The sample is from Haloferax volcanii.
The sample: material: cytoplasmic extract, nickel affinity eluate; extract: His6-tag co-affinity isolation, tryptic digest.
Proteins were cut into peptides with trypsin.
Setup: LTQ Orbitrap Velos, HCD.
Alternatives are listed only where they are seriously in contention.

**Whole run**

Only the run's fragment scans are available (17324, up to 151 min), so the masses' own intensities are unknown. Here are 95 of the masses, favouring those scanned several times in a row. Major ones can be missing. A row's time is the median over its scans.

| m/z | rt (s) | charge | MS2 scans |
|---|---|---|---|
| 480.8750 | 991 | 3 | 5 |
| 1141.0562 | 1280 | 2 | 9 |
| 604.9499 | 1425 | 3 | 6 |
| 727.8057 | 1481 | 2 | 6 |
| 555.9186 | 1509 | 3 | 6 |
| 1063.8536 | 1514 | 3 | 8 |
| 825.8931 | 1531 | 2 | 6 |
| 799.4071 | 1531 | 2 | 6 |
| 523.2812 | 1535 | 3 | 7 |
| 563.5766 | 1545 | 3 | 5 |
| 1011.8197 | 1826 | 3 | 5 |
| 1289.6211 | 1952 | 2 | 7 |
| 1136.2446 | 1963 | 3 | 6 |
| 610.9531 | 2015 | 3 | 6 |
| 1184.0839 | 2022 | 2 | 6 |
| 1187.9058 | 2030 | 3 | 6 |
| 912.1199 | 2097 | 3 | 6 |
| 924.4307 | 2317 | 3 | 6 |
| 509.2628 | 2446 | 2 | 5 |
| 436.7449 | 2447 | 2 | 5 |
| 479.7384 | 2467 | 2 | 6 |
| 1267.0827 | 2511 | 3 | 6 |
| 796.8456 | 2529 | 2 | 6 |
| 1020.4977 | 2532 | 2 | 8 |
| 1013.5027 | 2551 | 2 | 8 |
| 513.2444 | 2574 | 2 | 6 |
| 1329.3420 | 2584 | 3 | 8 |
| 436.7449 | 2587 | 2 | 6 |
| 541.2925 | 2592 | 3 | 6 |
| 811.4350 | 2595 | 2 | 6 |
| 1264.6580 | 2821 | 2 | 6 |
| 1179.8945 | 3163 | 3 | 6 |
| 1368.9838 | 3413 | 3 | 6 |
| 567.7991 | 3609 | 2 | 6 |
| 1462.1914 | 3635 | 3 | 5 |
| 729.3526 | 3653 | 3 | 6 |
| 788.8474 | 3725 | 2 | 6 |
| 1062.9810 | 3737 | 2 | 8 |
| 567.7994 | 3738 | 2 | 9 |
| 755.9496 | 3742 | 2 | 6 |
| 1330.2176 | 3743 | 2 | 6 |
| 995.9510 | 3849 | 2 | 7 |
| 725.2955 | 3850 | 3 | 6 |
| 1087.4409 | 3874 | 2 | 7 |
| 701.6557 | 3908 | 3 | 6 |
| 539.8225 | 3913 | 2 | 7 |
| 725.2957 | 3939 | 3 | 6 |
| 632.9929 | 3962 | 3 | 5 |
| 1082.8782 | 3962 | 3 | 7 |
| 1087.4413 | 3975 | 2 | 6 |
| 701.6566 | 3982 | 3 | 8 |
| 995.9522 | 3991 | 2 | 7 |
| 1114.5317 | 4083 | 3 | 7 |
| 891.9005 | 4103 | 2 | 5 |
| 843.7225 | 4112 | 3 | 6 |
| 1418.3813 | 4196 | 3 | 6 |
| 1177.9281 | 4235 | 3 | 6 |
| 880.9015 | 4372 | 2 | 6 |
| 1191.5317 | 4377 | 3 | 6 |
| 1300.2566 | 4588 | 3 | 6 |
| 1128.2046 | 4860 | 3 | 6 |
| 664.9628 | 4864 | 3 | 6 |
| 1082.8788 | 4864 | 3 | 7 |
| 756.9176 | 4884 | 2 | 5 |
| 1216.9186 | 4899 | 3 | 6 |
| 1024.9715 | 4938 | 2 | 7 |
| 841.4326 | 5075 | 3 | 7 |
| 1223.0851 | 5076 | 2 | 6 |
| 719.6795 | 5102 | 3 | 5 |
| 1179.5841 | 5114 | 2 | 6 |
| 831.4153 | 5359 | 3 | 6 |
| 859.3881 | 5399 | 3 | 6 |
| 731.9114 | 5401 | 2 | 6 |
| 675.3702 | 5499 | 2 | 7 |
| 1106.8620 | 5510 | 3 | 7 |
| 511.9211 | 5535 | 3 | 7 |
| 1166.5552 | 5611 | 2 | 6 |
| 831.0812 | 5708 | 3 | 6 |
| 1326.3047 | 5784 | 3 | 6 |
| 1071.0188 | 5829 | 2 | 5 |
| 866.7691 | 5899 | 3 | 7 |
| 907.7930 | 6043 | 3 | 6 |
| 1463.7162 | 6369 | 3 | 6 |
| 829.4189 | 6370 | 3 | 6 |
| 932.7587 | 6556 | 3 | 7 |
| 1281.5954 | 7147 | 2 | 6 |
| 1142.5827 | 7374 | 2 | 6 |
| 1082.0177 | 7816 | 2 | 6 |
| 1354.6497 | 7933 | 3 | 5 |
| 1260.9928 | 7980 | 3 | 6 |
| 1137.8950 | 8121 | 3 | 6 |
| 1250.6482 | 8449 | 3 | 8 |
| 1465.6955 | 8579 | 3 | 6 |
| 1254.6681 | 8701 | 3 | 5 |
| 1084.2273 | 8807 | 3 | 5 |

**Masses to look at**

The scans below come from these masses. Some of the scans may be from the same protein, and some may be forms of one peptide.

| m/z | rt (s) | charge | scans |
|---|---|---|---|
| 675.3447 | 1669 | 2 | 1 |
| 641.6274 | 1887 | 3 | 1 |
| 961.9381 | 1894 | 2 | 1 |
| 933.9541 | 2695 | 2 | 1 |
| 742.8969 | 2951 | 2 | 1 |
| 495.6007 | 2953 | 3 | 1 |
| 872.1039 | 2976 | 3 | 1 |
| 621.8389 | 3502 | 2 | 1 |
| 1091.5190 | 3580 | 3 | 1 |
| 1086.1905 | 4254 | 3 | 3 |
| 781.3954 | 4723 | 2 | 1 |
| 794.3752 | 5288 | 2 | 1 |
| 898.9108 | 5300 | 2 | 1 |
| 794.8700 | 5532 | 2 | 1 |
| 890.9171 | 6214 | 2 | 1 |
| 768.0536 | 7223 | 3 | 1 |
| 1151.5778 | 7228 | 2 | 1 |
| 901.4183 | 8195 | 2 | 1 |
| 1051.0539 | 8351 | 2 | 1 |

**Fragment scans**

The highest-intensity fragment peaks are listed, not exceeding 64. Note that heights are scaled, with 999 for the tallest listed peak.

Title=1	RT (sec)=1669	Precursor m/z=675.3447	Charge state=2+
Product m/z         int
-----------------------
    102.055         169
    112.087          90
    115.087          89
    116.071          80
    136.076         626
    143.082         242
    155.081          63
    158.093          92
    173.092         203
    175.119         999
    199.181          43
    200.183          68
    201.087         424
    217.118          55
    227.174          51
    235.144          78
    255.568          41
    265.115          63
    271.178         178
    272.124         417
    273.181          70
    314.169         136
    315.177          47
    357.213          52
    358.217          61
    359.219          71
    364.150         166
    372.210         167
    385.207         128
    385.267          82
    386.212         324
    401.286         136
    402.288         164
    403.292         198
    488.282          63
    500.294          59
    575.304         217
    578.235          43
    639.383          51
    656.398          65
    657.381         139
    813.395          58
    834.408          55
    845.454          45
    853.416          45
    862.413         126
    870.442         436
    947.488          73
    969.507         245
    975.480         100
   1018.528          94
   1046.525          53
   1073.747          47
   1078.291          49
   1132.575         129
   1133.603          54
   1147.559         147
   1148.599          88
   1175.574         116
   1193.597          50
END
Peptide call: AEYVGRGELAER
Assignment confidence: almost certain, 99%
Alternative assignments: nothing close
Source protein: DNA repair and recombination protein RadA (radA, Q48328)
Peak identities: 102.06 -> immonium E; 112.09 -> immonium R-NH3; 136.08 -> immonium Y; 158.09 -> y1-NH3; 173.09 -> a2; 175.12 -> y1; 201.09 -> b2; 314.17 -> int ELA; 364.15 -> b3; 488.28 -> y4; 575.30 -> y10++; 834.41 -> a8; 862.41 -> b8; 870.44 -> y8-NH3; 947.49 -> a9; 969.51 -> y9-NH3; 975.48 -> b9; 1018.53 -> a10; 1046.53 -> b10; 1132.58 -> y10-NH3; 1175.57 -> b11

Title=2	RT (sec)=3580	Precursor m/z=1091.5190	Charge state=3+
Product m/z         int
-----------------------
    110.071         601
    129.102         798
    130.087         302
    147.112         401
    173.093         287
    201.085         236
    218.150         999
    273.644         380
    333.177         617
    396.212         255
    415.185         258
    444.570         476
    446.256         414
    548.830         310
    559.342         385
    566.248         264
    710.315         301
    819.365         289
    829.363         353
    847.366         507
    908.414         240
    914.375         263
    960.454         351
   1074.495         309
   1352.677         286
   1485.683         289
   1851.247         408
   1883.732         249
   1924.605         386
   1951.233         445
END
Peptide call: EAVGDHTHINAM(ox)GADAEGKHELADEVLLDAK
Assignment confidence: highly likely, 90%
Alternative assignments: nothing close
Source protein: Alanine dehydrogenase (ala, A0A6C0UNH3)
Peak identities: 110.07 -> immonium H; 129.10 -> y1-H2O; 130.09 -> y1-NH3; 147.11 -> y1; 173.09 -> a2; 201.09 -> b2; 218.15 -> y2; 333.18 -> y3; 415.19 -> b8-H2O++; 446.26 -> y4; 559.34 -> y5; 710.32 -> b7; 829.36 -> b8-H2O; 847.37 -> b8; 960.45 -> b9; 1074.50 -> b10

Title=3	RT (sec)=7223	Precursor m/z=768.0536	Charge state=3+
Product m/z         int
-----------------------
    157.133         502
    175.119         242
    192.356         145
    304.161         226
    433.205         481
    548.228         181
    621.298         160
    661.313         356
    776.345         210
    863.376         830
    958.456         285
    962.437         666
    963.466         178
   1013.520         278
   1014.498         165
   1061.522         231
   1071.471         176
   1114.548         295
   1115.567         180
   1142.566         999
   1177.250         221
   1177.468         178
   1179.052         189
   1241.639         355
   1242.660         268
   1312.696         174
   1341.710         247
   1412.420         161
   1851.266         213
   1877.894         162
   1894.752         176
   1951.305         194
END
Peptide call: AISEVRDIEEVVVSDLDEER
Assignment confidence: almost certain, 99%
Alternative assignments: nothing close
Source protein: Alanine dehydrogenase (ala, A0A6C0UNH3)
Peak identities: 157.13 -> a2; 175.12 -> y1; 304.16 -> y2; 433.21 -> y3; 548.23 -> y4; 661.31 -> y5; 776.35 -> y6; 863.38 -> y7; 962.44 -> y8; 1013.52 -> b9; 1061.52 -> y9; 1142.57 -> b10; 1241.64 -> b11

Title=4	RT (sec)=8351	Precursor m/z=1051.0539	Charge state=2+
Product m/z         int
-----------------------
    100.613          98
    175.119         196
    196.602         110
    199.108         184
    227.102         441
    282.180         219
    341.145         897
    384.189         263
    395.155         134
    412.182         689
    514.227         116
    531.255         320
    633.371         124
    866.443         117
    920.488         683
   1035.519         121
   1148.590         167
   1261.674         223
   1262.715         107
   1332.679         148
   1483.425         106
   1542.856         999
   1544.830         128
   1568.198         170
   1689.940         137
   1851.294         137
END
Peptide call: PENAFPLALLDGTELTMLR
Assignment confidence: almost certain, 99%
Alternative assignments: nothing close
Source protein: Alanine dehydrogenase (ala, A0A6C0UNH3)
Peak identities: 175.12 -> y1; 199.11 -> a2; 227.10 -> b2; 282.18 -> int PLA; 341.15 -> b3; 384.19 -> a4; 395.16 -> b4-NH3; 412.18 -> b4; 633.37 -> y5; 920.49 -> y8; 1035.52 -> y9; 1148.59 -> y10; 1261.67 -> y11; 1542.86 -> y14; 1689.94 -> y15

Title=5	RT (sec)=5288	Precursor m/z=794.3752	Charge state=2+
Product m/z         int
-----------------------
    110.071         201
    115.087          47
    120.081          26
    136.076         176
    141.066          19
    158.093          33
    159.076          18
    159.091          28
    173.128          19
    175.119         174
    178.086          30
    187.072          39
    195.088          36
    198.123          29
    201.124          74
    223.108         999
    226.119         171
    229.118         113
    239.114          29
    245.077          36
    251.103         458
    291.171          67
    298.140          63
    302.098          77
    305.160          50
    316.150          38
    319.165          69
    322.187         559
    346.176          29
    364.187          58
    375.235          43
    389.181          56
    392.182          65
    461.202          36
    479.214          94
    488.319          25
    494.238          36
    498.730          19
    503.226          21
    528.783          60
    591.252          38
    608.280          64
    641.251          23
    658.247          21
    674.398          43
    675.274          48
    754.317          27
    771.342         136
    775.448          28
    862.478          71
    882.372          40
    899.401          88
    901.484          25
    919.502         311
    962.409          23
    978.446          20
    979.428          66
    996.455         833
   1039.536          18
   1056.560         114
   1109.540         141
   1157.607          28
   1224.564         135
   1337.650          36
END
Peptide call: SYIDLPQYNGDFR
Assignment confidence: almost certain, 99%
Alternative assignments: nothing close
Source protein: Alanine dehydrogenase (ala, A0A6C0UNH3)
Peak identities: 120.08 -> immonium F; 136.08 -> immonium Y; 158.09 -> y1-NH3; 175.12 -> y1; 198.12 -> int PQ-CO; 201.12 -> int ID-CO; 223.11 -> a2; 226.12 -> int PQ; 229.12 -> int ID; 251.10 -> b2; 305.16 -> y2-NH3; 322.19 -> y2; 346.18 -> b3-H2O; 364.19 -> b3; 389.18 -> int PQY; 392.18 -> int YID; 461.20 -> b4-H2O; 479.21 -> b4; 494.24 -> y4; 498.73 -> y8++; 503.23 -> int PQYN; 591.25 -> y5-NH3; 608.28 -> y5; 675.27 -> int PQYNGD; 754.32 -> y6-NH3; 771.34 -> y6; 882.37 -> y7-NH3; 899.40 -> y7; 978.45 -> y8-H2O; 979.43 -> y8-NH3; 996.46 -> y8; 1109.54 -> y9; 1224.56 -> y10; 1337.65 -> y11

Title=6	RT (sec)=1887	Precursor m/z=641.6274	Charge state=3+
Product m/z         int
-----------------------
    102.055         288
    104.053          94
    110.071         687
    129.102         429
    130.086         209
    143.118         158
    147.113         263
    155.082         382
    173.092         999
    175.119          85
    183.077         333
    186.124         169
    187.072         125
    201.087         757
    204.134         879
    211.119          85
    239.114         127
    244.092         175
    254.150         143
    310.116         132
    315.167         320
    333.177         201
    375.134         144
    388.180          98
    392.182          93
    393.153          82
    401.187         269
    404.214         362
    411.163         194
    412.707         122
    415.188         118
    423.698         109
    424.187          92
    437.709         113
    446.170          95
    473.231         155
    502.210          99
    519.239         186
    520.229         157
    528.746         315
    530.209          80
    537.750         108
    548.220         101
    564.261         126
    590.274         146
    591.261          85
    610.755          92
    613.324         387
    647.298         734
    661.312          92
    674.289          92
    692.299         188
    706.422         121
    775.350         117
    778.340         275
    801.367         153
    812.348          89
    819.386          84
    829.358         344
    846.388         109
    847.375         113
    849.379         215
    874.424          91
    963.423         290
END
Compared with scan 2, this peptide measures about 1349.67 Da lighter. Shared peaks include scan 2's b2, b8 and y1.
Peptide call: EAVGDHTHINAMGADAEGK
Assignment confidence: almost certain, 99%
Alternative assignments: nothing close
Source protein: Alanine dehydrogenase (ala, A0A6C0UNH3)
Peak identities: 102.06 -> a1; 104.05 -> immonium M; 110.07 -> immonium H; 129.10 -> y1-H2O; 130.09 -> y1-NH3; 147.11 -> y1; 173.09 -> a2; 183.08 -> b2-H2O; 186.12 -> y2-H2O; 187.07 -> int AD; 201.09 -> b2; 204.13 -> y2; 211.12 -> int HT-CO; 239.11 -> int HT; 244.09 -> int GAD; 310.12 -> int GDH; 315.17 -> y3-H2O; 333.18 -> y3; 375.13 -> int MGAD; 404.21 -> y4; 411.16 -> int GDHT; 415.19 -> b8-H2O++; 424.19 -> b8++; 502.21 -> y5-NH3; 519.24 -> y5; 528.75 -> b10-H2O++; 537.75 -> b10++; 564.26 -> b11-H2O++; 590.27 -> y6; 591.26 -> b6-H2O; 647.30 -> y7; 692.30 -> b7-H2O; 775.35 -> y15-NH3++; 778.34 -> y8; 829.36 -> b8-H2O; 847.38 -> b8; 849.38 -> y9; 963.42 -> y10

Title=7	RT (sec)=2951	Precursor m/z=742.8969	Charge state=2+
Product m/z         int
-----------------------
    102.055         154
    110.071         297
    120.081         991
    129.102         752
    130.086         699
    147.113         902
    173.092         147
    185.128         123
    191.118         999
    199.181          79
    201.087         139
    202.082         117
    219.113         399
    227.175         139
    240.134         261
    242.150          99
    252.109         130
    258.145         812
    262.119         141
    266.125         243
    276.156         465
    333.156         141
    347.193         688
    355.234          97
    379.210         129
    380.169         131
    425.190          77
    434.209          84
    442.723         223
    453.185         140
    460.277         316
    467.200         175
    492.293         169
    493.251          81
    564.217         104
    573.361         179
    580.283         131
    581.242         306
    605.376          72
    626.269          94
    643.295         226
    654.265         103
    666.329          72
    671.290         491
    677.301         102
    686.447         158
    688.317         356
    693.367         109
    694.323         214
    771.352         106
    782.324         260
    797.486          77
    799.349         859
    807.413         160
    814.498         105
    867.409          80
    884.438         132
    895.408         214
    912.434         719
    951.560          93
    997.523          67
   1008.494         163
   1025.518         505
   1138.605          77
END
Peptide call: AFNSNHQILLAEK
Assignment confidence: almost certain, 99%
Alternative assignments: nothing close
Source protein: DNA repair and recombination protein RadA (radA, Q48328)
Peak identities: 102.06 -> immonium E; 110.07 -> immonium H; 120.08 -> immonium F; 129.10 -> y1-H2O; 130.09 -> y1-NH3; 147.11 -> y1; 173.09 -> int AE-CO; 185.13 -> int LA; 191.12 -> a2; 199.18 -> int IL-CO; 201.09 -> int AE; 202.08 -> int NS; 219.11 -> b2; 227.18 -> int IL; 242.15 -> int QI; 252.11 -> int NH; 258.15 -> y2-H2O; 262.12 -> int FN; 266.13 -> int HQ; 276.16 -> y2; 333.16 -> b3; 347.19 -> y3; 355.23 -> int QIL; 379.21 -> int HQI; 380.17 -> int NHQ; 453.19 -> int NSNH; 460.28 -> y4; 467.20 -> int SNHQ; 492.29 -> int HQIL; 493.25 -> int NHQI; 573.36 -> y5; 643.30 -> a6; 654.27 -> b6-NH3; 671.29 -> b6; 686.45 -> y6; 771.35 -> a7; 782.32 -> b7-NH3; 799.35 -> b7; 814.50 -> y7; 884.44 -> a8; 895.41 -> b8-NH3; 912.43 -> b8; 951.56 -> y8; 997.52 -> a9; 1008.49 -> b9-NH3; 1025.52 -> b9; 1138.61 -> b10

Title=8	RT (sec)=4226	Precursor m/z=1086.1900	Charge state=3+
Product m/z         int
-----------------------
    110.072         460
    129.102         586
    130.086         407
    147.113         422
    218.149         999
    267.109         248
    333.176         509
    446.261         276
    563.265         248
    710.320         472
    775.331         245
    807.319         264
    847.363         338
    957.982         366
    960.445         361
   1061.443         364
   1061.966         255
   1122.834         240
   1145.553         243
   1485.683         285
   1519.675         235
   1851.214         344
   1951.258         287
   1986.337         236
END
Compared with scan 2, the neutral mass is about 15.99 Da lighter. Shared peaks include that scan's b7, b8, b9, y1, y2, y3 and y4.
Peptide call: EAVGDHTHINAMGADAEGKHELADEVLLDAK
Assignment confidence: highly likely, 90%
Alternative assignments: nothing close
Source protein: Alanine dehydrogenase (ala, A0A6C0UNH3)
Peak identities: 110.07 -> immonium H; 129.10 -> y1-H2O; 130.09 -> y1-NH3; 147.11 -> y1; 218.15 -> y2; 267.11 -> int HE; 333.18 -> y3; 446.26 -> y4; 710.32 -> b7; 847.36 -> b8; 960.45 -> b9; 1145.55 -> b11; 1519.68 -> b15

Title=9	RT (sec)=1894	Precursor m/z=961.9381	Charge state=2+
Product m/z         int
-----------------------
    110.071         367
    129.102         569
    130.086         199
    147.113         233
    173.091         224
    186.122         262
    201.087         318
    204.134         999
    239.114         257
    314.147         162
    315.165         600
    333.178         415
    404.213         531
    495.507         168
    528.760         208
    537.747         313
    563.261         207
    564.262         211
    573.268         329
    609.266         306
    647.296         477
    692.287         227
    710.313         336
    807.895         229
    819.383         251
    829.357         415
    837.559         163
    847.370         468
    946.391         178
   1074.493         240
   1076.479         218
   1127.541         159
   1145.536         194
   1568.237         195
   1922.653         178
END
Same neutral mass as scan 6, at another charge and at about the same time. Shared peaks include scan 6's b2, b8, b10++, y1, y2, y3, y4 and y7.
Peptide call: EAVGDHTHINAMGADAEGK
Assignment confidence: almost certain, 99%
Alternative assignments: nothing close
Source protein: Alanine dehydrogenase (ala, A0A6C0UNH3)
Peak identities: 110.07 -> immonium H; 129.10 -> y1-H2O; 130.09 -> y1-NH3; 147.11 -> y1; 173.09 -> a2; 186.12 -> y2-H2O; 201.09 -> b2; 204.13 -> y2; 239.11 -> int HT; 315.17 -> y3-H2O; 333.18 -> y3; 404.21 -> y4; 537.75 -> b10++; 564.26 -> b11-H2O++; 573.27 -> b11++; 609.27 -> b6; 647.30 -> y7; 710.31 -> b7; 829.36 -> b8-H2O; 847.37 -> b8; 946.39 -> y10-NH3; 1074.49 -> b10; 1127.54 -> b11-H2O; 1145.54 -> b11

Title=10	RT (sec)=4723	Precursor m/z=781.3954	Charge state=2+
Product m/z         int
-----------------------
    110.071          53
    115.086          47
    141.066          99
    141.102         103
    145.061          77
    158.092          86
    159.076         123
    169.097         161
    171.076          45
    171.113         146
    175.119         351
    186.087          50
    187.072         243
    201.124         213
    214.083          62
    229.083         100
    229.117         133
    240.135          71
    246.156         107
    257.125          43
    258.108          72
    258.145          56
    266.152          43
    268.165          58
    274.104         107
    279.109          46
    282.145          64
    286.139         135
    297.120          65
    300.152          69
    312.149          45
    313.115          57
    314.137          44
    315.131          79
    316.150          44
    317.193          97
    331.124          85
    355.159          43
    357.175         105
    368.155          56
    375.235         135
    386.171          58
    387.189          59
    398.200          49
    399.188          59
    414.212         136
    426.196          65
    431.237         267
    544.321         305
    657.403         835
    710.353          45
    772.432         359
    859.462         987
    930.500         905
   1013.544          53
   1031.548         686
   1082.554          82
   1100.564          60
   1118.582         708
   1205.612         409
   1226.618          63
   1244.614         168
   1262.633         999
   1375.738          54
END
Peptide call: ADIGSSTASDIINAAR
Assignment confidence: almost certain, 99%
Alternative assignments: nothing close
Source protein: DNA repair and recombination protein RadA (radA, Q48328)
Peak identities: 145.06 -> int GS; 158.09 -> y1-NH3; 159.08 -> a2; 171.11 -> int IG; 175.12 -> y1; 186.09 -> int NA; 187.07 -> b2; 201.12 -> int DI-CO; 229.12 -> int DI; 240.14 -> int IGS-H2O; 246.16 -> y2; 257.13 -> int NAA; 258.15 -> int IGS; 274.10 -> int ASD; 282.15 -> b3-H2O; 286.14 -> int DIG; 300.15 -> b3; 316.15 -> int SDI; 317.19 -> y3; 357.18 -> b4; 387.19 -> int ASDI; 414.21 -> y4-NH3; 426.20 -> b5-H2O; 431.24 -> y4; 544.32 -> y5; 657.40 -> y6; 772.43 -> y7; 859.46 -> y8; 930.50 -> y9; 1013.54 -> y10-H2O; 1031.55 -> y10; 1100.56 -> y11-H2O; 1118.58 -> y11; 1205.61 -> y12; 1244.61 -> y13-H2O; 1262.63 -> y13

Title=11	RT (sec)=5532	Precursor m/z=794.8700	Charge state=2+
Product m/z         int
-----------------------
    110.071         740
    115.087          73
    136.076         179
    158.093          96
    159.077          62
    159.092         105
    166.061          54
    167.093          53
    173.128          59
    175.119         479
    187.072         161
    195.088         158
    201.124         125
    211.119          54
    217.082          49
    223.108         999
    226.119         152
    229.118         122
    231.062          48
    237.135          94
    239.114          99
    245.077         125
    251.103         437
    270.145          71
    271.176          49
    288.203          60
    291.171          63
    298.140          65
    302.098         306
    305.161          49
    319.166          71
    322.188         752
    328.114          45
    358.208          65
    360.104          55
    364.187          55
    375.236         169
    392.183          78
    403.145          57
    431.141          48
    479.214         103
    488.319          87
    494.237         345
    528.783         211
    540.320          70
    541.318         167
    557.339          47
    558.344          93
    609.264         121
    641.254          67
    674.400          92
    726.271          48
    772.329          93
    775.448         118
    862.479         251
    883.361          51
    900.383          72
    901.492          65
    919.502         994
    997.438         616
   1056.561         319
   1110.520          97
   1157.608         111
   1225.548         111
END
Compared with scan 5, this peptide measures about 0.99 Da heavier. The peaks in common include that scan's b2, b3, b4, y1, y2 and y4. Shifted by that mass: that scan's y5 to 609.26, y6 to 772.33, y7 to 900.38, y8 to 997.44, y9 to 1110.52.
Peptide call: SYIDLPQYN(deam)GDFR
Assignment confidence: almost certain, 99%
Alternative assignments: nothing close
Source protein: Alanine dehydrogenase (ala, A0A6C0UNH3)
Peak identities: 136.08 -> immonium Y; 158.09 -> y1-NH3; 175.12 -> y1; 201.12 -> int ID-CO; 223.11 -> a2; 226.12 -> int PQ; 229.12 -> int ID; 251.10 -> b2; 305.16 -> y2-NH3; 322.19 -> y2; 364.19 -> b3; 392.18 -> int YID; 479.21 -> b4; 494.24 -> y4; 609.26 -> y5; 772.33 -> y6; 883.36 -> y7-NH3; 900.38 -> y7; 997.44 -> y8; 1110.52 -> y9; 1225.55 -> y10

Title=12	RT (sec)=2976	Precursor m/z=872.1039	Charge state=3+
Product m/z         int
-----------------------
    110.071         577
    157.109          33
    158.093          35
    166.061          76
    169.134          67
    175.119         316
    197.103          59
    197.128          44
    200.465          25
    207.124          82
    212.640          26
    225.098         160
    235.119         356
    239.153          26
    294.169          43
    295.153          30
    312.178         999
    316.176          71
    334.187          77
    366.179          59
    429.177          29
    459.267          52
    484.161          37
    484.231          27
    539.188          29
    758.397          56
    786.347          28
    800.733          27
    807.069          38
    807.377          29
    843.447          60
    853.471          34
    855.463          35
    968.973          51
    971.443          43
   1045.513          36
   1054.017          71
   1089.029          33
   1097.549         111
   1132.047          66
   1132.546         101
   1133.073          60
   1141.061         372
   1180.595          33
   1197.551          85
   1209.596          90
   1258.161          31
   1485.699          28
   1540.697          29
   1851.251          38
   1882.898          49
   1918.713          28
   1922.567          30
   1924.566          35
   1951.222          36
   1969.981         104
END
Peptide call: VPHSSGLLNEQVRPETELGSGDHR
Assignment confidence: highly likely, 90%
Alternative assignments: nothing close
Source protein: Aldo/keto reductase (JK351_12780, A0A8T5CQE7)
Peak identities: 110.07 -> immonium H; 157.11 -> y1-H2O; 158.09 -> y1-NH3; 169.13 -> a2; 175.12 -> y1; 197.10 -> int HS-CO; 197.13 -> b2; 207.12 -> int PH-CO; 225.10 -> int HS; 235.12 -> int PH; 294.17 -> y2-H2O; 295.15 -> y2-NH3; 312.18 -> y2; 316.18 -> b3-H2O; 334.19 -> b3; 484.23 -> y4; 968.97 -> y17++; 971.44 -> y9; 1045.51 -> y19-NH3++; 1054.02 -> y19++; 1089.03 -> y20-NH3++; 1097.55 -> y20++; 1132.05 -> y21-H2O++; 1132.55 -> y21-NH3++; 1141.06 -> y21++; 1197.55 -> y11; 1209.60 -> y22++; 1969.98 -> b18-NH3

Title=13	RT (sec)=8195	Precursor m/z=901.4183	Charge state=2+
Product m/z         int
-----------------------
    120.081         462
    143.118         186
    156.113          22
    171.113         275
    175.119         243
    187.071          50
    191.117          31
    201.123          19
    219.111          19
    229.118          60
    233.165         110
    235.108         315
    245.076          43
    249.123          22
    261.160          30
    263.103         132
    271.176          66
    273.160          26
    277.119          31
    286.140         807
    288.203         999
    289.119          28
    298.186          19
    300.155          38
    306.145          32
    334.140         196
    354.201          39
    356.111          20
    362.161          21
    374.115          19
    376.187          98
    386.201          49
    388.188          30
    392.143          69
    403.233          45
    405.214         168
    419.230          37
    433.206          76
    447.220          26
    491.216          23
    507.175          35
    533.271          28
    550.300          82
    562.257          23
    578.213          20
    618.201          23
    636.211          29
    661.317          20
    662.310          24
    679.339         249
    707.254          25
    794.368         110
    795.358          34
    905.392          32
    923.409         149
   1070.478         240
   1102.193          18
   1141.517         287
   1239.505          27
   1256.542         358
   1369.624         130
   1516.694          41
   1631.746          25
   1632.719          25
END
Peptide call: VADFIDAFEDEFDIR
Assignment confidence: almost certain, 99%
Alternative assignments: nothing close
Source protein: Alanine dehydrogenase (ala, A0A6C0UNH3)
Peak identities: 120.08 -> immonium F; 143.12 -> a2; 171.11 -> b2; 175.12 -> y1; 187.07 -> int AD; 191.12 -> int AF-CO; 201.12 -> int ID-CO; 219.11 -> int AF; 229.12 -> int ID; 233.17 -> int FI-CO; 235.11 -> int DF-CO; 245.08 -> int ED; 249.12 -> int FE-CO; 261.16 -> int FI; 263.10 -> int DF; 271.18 -> y2-NH3; 277.12 -> int FE; 286.14 -> b3; 288.20 -> y2; 300.16 -> int IDA; 334.14 -> int ADF; 376.19 -> int DFI; 386.20 -> y3-NH3; 392.14 -> int FED; 403.23 -> y3; 405.21 -> a4; 433.21 -> b4; 447.22 -> int ADFI; 491.22 -> int DFID; 507.18 -> int DEFD; 533.27 -> y4-NH3; 550.30 -> y4; 562.26 -> y9-H2O++; 661.32 -> b6; 662.31 -> y5-NH3; 679.34 -> y5; 794.37 -> y6; 905.39 -> y7-H2O; 923.41 -> y7; 1070.48 -> y8; 1141.52 -> y9; 1239.51 -> y10-NH3; 1256.54 -> y10; 1369.62 -> y11; 1516.69 -> y12

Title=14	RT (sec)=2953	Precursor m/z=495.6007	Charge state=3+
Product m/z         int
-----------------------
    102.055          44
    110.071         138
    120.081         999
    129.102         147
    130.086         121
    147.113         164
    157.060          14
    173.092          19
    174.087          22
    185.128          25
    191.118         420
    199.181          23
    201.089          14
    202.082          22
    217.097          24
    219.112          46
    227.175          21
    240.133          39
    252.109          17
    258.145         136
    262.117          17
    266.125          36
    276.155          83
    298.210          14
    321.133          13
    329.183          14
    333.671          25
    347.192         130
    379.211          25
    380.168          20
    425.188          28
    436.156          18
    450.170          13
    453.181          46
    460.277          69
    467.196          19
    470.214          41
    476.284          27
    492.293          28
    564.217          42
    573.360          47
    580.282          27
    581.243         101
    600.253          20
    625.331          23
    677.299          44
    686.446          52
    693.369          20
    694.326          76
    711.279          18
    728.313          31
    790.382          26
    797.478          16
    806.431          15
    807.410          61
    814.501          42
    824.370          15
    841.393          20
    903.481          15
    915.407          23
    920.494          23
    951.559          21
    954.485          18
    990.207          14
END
The same neutral mass as scan 7, in a different charge state and at about the same time. The peaks in common include that scan's y1, y2, y3, y4, y5, y6, y7 and y8.
Peptide call: AFNSNHQILLAEK
Assignment confidence: almost certain, 99%
Alternative assignments: nothing close
Source protein: DNA repair and recombination protein RadA (radA, Q48328)
Peak identities: 102.06 -> immonium E; 110.07 -> immonium H; 120.08 -> immonium F; 129.10 -> y1-H2O; 130.09 -> y1-NH3; 147.11 -> y1; 174.09 -> int NS-CO; 185.13 -> int LA; 191.12 -> a2; 199.18 -> int IL-CO; 202.08 -> int NS; 219.11 -> b2; 227.18 -> int IL; 252.11 -> int NH; 258.15 -> y2-H2O; 262.12 -> int FN; 266.13 -> int HQ; 276.16 -> y2; 298.21 -> int LLA; 329.18 -> y3-H2O; 347.19 -> y3; 379.21 -> int HQI; 380.17 -> int NHQ; 453.18 -> int NSNH; 460.28 -> y4; 467.20 -> int SNHQ; 476.28 -> y8++; 492.29 -> int HQIL; 573.36 -> y5; 625.33 -> y11-NH3++; 686.45 -> y6; 797.48 -> y7-NH3; 814.50 -> y7; 951.56 -> y8

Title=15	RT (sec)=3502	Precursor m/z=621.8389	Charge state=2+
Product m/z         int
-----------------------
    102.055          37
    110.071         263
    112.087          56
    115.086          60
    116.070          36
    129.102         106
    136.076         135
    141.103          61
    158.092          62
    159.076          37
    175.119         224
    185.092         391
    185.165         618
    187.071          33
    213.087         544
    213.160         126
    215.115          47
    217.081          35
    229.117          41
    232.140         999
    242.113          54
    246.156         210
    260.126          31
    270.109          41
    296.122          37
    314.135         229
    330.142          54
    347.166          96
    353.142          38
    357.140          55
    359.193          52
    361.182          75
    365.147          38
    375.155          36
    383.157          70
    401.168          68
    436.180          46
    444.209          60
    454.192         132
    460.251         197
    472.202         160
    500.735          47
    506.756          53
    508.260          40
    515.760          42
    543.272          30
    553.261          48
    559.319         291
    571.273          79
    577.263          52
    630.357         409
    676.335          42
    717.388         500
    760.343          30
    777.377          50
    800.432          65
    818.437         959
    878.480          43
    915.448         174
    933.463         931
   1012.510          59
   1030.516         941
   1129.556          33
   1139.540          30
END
Peptide call: IVPDTSAVIDGR
Assignment confidence: almost certain, 99%
Alternative assignments: nothing close
Source protein: ArNOG04375 family protein (HVO_0421, D4GRW2)
Peak identities: 112.09 -> immonium R-NH3; 158.09 -> y1-NH3; 159.08 -> int SA; 175.12 -> y1; 185.09 -> int PD-CO; 185.17 -> a2; 213.09 -> int PD; 213.16 -> b2; 215.12 -> y2-NH3; 217.08 -> int DT; 229.12 -> int ID; 232.14 -> y2; 242.11 -> int TSA-H2O; 260.13 -> int TSA; 296.12 -> int PDT-H2O; 314.14 -> int PDT; 330.14 -> y3-NH3; 347.17 -> y3; 359.19 -> int TSAV; 401.17 -> int PDTS; 460.25 -> y4; 472.20 -> int PDTSA; 506.76 -> y10-H2O++; 515.76 -> y10++; 559.32 -> y5; 571.27 -> int PDTSAV; 630.36 -> y6; 717.39 -> y7; 800.43 -> y8-H2O; 818.44 -> y8; 915.45 -> y9-H2O; 933.46 -> y9; 1012.51 -> y10-H2O; 1030.52 -> y10

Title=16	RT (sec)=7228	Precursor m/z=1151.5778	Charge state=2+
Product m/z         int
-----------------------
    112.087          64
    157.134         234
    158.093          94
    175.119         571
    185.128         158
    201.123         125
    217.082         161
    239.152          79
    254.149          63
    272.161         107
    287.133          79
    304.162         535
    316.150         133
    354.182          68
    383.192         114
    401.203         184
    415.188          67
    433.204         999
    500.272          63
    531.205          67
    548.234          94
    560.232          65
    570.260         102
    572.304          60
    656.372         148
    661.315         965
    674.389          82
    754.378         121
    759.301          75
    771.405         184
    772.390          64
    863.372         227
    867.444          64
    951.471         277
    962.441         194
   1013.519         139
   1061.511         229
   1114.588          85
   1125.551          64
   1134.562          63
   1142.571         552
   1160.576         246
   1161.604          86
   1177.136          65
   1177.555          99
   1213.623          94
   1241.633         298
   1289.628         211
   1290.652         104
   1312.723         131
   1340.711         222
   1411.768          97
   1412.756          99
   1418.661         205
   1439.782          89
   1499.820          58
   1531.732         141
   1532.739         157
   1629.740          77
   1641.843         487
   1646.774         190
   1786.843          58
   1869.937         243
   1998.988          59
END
Same neutral mass as scan 3, at another charge and at about the same time. Recurring here: scan 3's y1, y2, y3, y4, y5, y7, y8 and y9.
Peptide call: AISEVRDIEEVVVSDLDEER
Assignment confidence: almost certain, 99%
Alternative assignments: nothing close
Source protein: Alanine dehydrogenase (ala, A0A6C0UNH3)
Peak identities: 112.09 -> immonium R-NH3; 157.13 -> a2; 158.09 -> y1-NH3; 175.12 -> y1; 185.13 -> b2; 201.12 -> int IS; 217.08 -> int SE; 254.15 -> b3-H2O; 272.16 -> b3; 287.13 -> y2-NH3; 304.16 -> y2; 316.15 -> int SEV; 383.19 -> b4-H2O; 401.20 -> b4; 415.19 -> y3-H2O; 433.20 -> y3; 500.27 -> b5; 531.21 -> y4-NH3; 548.23 -> y4; 656.37 -> b6; 661.32 -> y5; 754.38 -> b7-NH3; 771.41 -> b7; 863.37 -> y7; 867.44 -> b8-NH3; 951.47 -> y16++; 962.44 -> y8; 1013.52 -> b9; 1061.51 -> y9; 1125.55 -> b10-NH3; 1142.57 -> b10; 1160.58 -> y10; 1241.63 -> b11; 1289.63 -> y11; 1340.71 -> b12; 1418.66 -> y12; 1439.78 -> b13; 1531.73 -> y13; 1532.74 -> y13 iso1; 1629.74 -> y14-NH3; 1641.84 -> b15; 1646.77 -> y14; 1869.94 -> b17; 1998.99 -> b18

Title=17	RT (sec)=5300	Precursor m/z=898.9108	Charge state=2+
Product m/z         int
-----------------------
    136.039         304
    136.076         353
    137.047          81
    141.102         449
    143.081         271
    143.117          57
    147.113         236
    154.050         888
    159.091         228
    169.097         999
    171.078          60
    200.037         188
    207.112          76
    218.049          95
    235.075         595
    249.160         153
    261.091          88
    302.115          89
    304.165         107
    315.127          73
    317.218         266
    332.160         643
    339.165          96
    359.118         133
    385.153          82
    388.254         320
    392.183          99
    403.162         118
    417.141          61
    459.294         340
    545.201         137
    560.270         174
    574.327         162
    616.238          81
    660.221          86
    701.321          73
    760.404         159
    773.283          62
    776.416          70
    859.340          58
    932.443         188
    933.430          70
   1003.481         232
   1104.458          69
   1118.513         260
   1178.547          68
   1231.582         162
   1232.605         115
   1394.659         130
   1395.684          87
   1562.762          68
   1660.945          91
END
Peptide call: SM(ox)PAYLDAGDWDAAGIK
Assignment confidence: almost certain, 99%
Alternative assignments: nothing close
Source protein: Alanine dehydrogenase (ala, A0A6C0UNH3)
Peak identities: 136.08 -> immonium Y; 147.11 -> y1; 159.09 -> immonium W; 171.08 -> b2-CH4SO; 235.08 -> b2; 315.13 -> int DAAG; 317.22 -> y3; 332.16 -> int PAY; 339.17 -> b4-CH4SO; 359.12 -> int DAGD; 385.15 -> b4-H2O; 388.25 -> y4; 392.18 -> int YLD; 403.16 -> b4; 417.14 -> int DWD; 459.29 -> y5; 560.27 -> int PAYLD; 574.33 -> y6; 760.40 -> y7; 932.44 -> y9; 1003.48 -> y10; 1118.51 -> y11; 1231.58 -> y12; 1394.66 -> y13; 1562.76 -> y15

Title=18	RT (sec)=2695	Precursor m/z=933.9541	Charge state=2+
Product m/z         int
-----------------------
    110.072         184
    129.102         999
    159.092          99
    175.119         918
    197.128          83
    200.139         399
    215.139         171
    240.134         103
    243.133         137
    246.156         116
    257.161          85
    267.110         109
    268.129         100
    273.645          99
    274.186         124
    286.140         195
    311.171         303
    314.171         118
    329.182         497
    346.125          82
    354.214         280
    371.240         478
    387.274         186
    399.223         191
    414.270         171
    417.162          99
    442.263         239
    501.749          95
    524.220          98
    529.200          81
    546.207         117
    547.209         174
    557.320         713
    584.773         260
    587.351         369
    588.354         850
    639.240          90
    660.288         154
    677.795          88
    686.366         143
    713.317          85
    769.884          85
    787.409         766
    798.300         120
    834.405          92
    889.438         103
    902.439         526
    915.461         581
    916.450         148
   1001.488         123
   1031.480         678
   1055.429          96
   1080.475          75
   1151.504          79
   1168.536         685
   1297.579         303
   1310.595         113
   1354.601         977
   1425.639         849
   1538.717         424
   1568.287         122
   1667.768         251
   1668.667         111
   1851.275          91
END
Peptide call: AKELAGEHEDTEWPVR
Assignment confidence: almost certain, 99%
Alternative assignments: nothing close
Source protein: DNA repair and recombination protein RadA (radA, Q48328)
Peak identities: 110.07 -> immonium H; 159.09 -> immonium W; 175.12 -> y1; 197.13 -> int PV; 200.14 -> b2; 215.14 -> int EL-CO; 243.13 -> int EL; 257.16 -> y2-NH3; 267.11 -> int EH; 274.19 -> y2; 311.17 -> b3-H2O; 314.17 -> int ELA; 329.18 -> b3; 346.13 -> int EDT; 354.21 -> y3-NH3; 371.24 -> y3; 414.27 -> a4; 442.26 -> b4; 557.32 -> y4; 584.77 -> y9++; 686.37 -> y5; 713.32 -> y12++; 787.41 -> y6; 889.44 -> y15-H2O++; 902.44 -> y7; 1031.48 -> y8; 1151.50 -> y9-NH3; 1168.54 -> y9; 1297.58 -> y10; 1310.60 -> b12; 1354.60 -> y11; 1425.64 -> y12; 1538.72 -> y13; 1667.77 -> y14

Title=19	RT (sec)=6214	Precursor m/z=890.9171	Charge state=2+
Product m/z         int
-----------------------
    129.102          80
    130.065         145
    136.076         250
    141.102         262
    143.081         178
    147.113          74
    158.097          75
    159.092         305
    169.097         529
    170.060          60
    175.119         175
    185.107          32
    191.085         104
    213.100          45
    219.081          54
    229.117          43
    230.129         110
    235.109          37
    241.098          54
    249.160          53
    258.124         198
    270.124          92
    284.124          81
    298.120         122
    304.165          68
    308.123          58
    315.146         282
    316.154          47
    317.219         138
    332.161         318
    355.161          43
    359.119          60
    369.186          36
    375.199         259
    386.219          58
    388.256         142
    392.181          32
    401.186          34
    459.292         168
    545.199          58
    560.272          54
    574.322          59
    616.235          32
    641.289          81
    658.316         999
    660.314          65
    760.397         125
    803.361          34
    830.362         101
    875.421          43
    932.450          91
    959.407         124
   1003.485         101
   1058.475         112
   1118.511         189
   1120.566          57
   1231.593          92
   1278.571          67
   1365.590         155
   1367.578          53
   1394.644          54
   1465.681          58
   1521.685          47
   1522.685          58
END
Compared with scan 17, this peptide measures about 15.99 Da lighter. The peaks in common include that scan's y5, y6, y7, y9, y10, y11, y12 and y13. Shifted by that mass: that scan's b2 to 219.08.
Peptide call: SMPAYLDAGDWDAAGIK
Assignment confidence: almost certain, 99%
Alternative assignments: nothing close
Source protein: Alanine dehydrogenase (ala, A0A6C0UNH3)
Peak identities: 129.10 -> y1-H2O; 136.08 -> immonium Y; 147.11 -> y1; 159.09 -> immonium W; 191.09 -> a2; 219.08 -> b2; 298.12 -> b3-H2O; 317.22 -> y3; 332.16 -> int PAY; 359.12 -> int DAGD; 388.26 -> y4; 392.18 -> int YLD; 459.29 -> y5; 560.27 -> int PAYLD; 574.32 -> y6; 760.40 -> y7; 875.42 -> y8; 932.45 -> y9; 1003.49 -> y10; 1118.51 -> y11; 1231.59 -> y12; 1394.64 -> y13; 1465.68 -> y14
Probable co-eluting peptide: WAGVSGYVEGDPADAER, charge 2, m/z 889.90; its peaks: 175.12 -> y1; 258.12 -> b2; 315.15 -> b3; 375.20 -> y3; 658.32 -> y6; 830.36 -> y8; 959.41 -> y9; 1058.48 -> y10; 1365.59 -> y13; 1521.69 -> y15

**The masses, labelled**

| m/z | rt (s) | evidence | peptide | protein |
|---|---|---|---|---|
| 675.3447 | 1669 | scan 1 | AEYVGRGELAER | radA |
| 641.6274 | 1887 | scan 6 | EAVGDHTHINAMGADAEGK | ala |
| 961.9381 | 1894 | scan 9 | EAVGDHTHINAMGADAEGK | ala |
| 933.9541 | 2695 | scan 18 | AKELAGEHEDTEWPVR | radA |
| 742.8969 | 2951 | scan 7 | AFNSNHQILLAEK | radA |
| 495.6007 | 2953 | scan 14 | AFNSNHQILLAEK | radA |
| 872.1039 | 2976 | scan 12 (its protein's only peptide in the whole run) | VPHSSGLLNEQVRPETELGSGDHR | Aldo/keto reductase (A0A8T5CQE7) (rests on one peptide) |
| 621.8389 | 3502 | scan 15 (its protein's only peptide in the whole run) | IVPDTSAVIDGR | ArNOG04375 family protein (D4GRW2) (rests on one peptide) |
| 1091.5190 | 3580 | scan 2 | EAVGDHTHINAM(ox)GADAEGKHELADEVLLDAK | ala |
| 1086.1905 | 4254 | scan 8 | EAVGDHTHINAMGADAEGKHELADEVLLDAK | ala |
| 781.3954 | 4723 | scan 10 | ADIGSSTASDIINAAR | radA |
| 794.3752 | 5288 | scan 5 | SYIDLPQYNGDFR | ala |
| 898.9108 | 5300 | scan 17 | SM(ox)PAYLDAGDWDAAGIK | ala |
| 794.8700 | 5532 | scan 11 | SYIDLPQYN(deam)GDFR | ala |
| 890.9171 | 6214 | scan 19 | SMPAYLDAGDWDAAGIK | ala |
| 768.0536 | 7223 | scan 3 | AISEVRDIEEVVVSDLDEER | ala |
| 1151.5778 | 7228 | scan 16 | AISEVRDIEEVVVSDLDEER | ala |
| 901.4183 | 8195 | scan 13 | VADFIDAFEDEFDIR | ala |
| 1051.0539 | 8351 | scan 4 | PENAFPLALLDGTELTMLR | ala |

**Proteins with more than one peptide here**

- Scans 1, 7, 10, 14 and 18: 4 peptides of DNA repair and recombination protein RadA (radA, Q48328). These scans cover residues 43-58, 198-226 and 239-250 of its 343 residues.
- Scans 2, 3, 4, 5, 6, 8, 9, 11, 13, 16, 17 and 19: 7 peptides of Alanine dehydrogenase (ala, A0A6C0UNH3). These scans cover residues 43-72, 98-116, 151-185 and 212-242 of its 331 residues.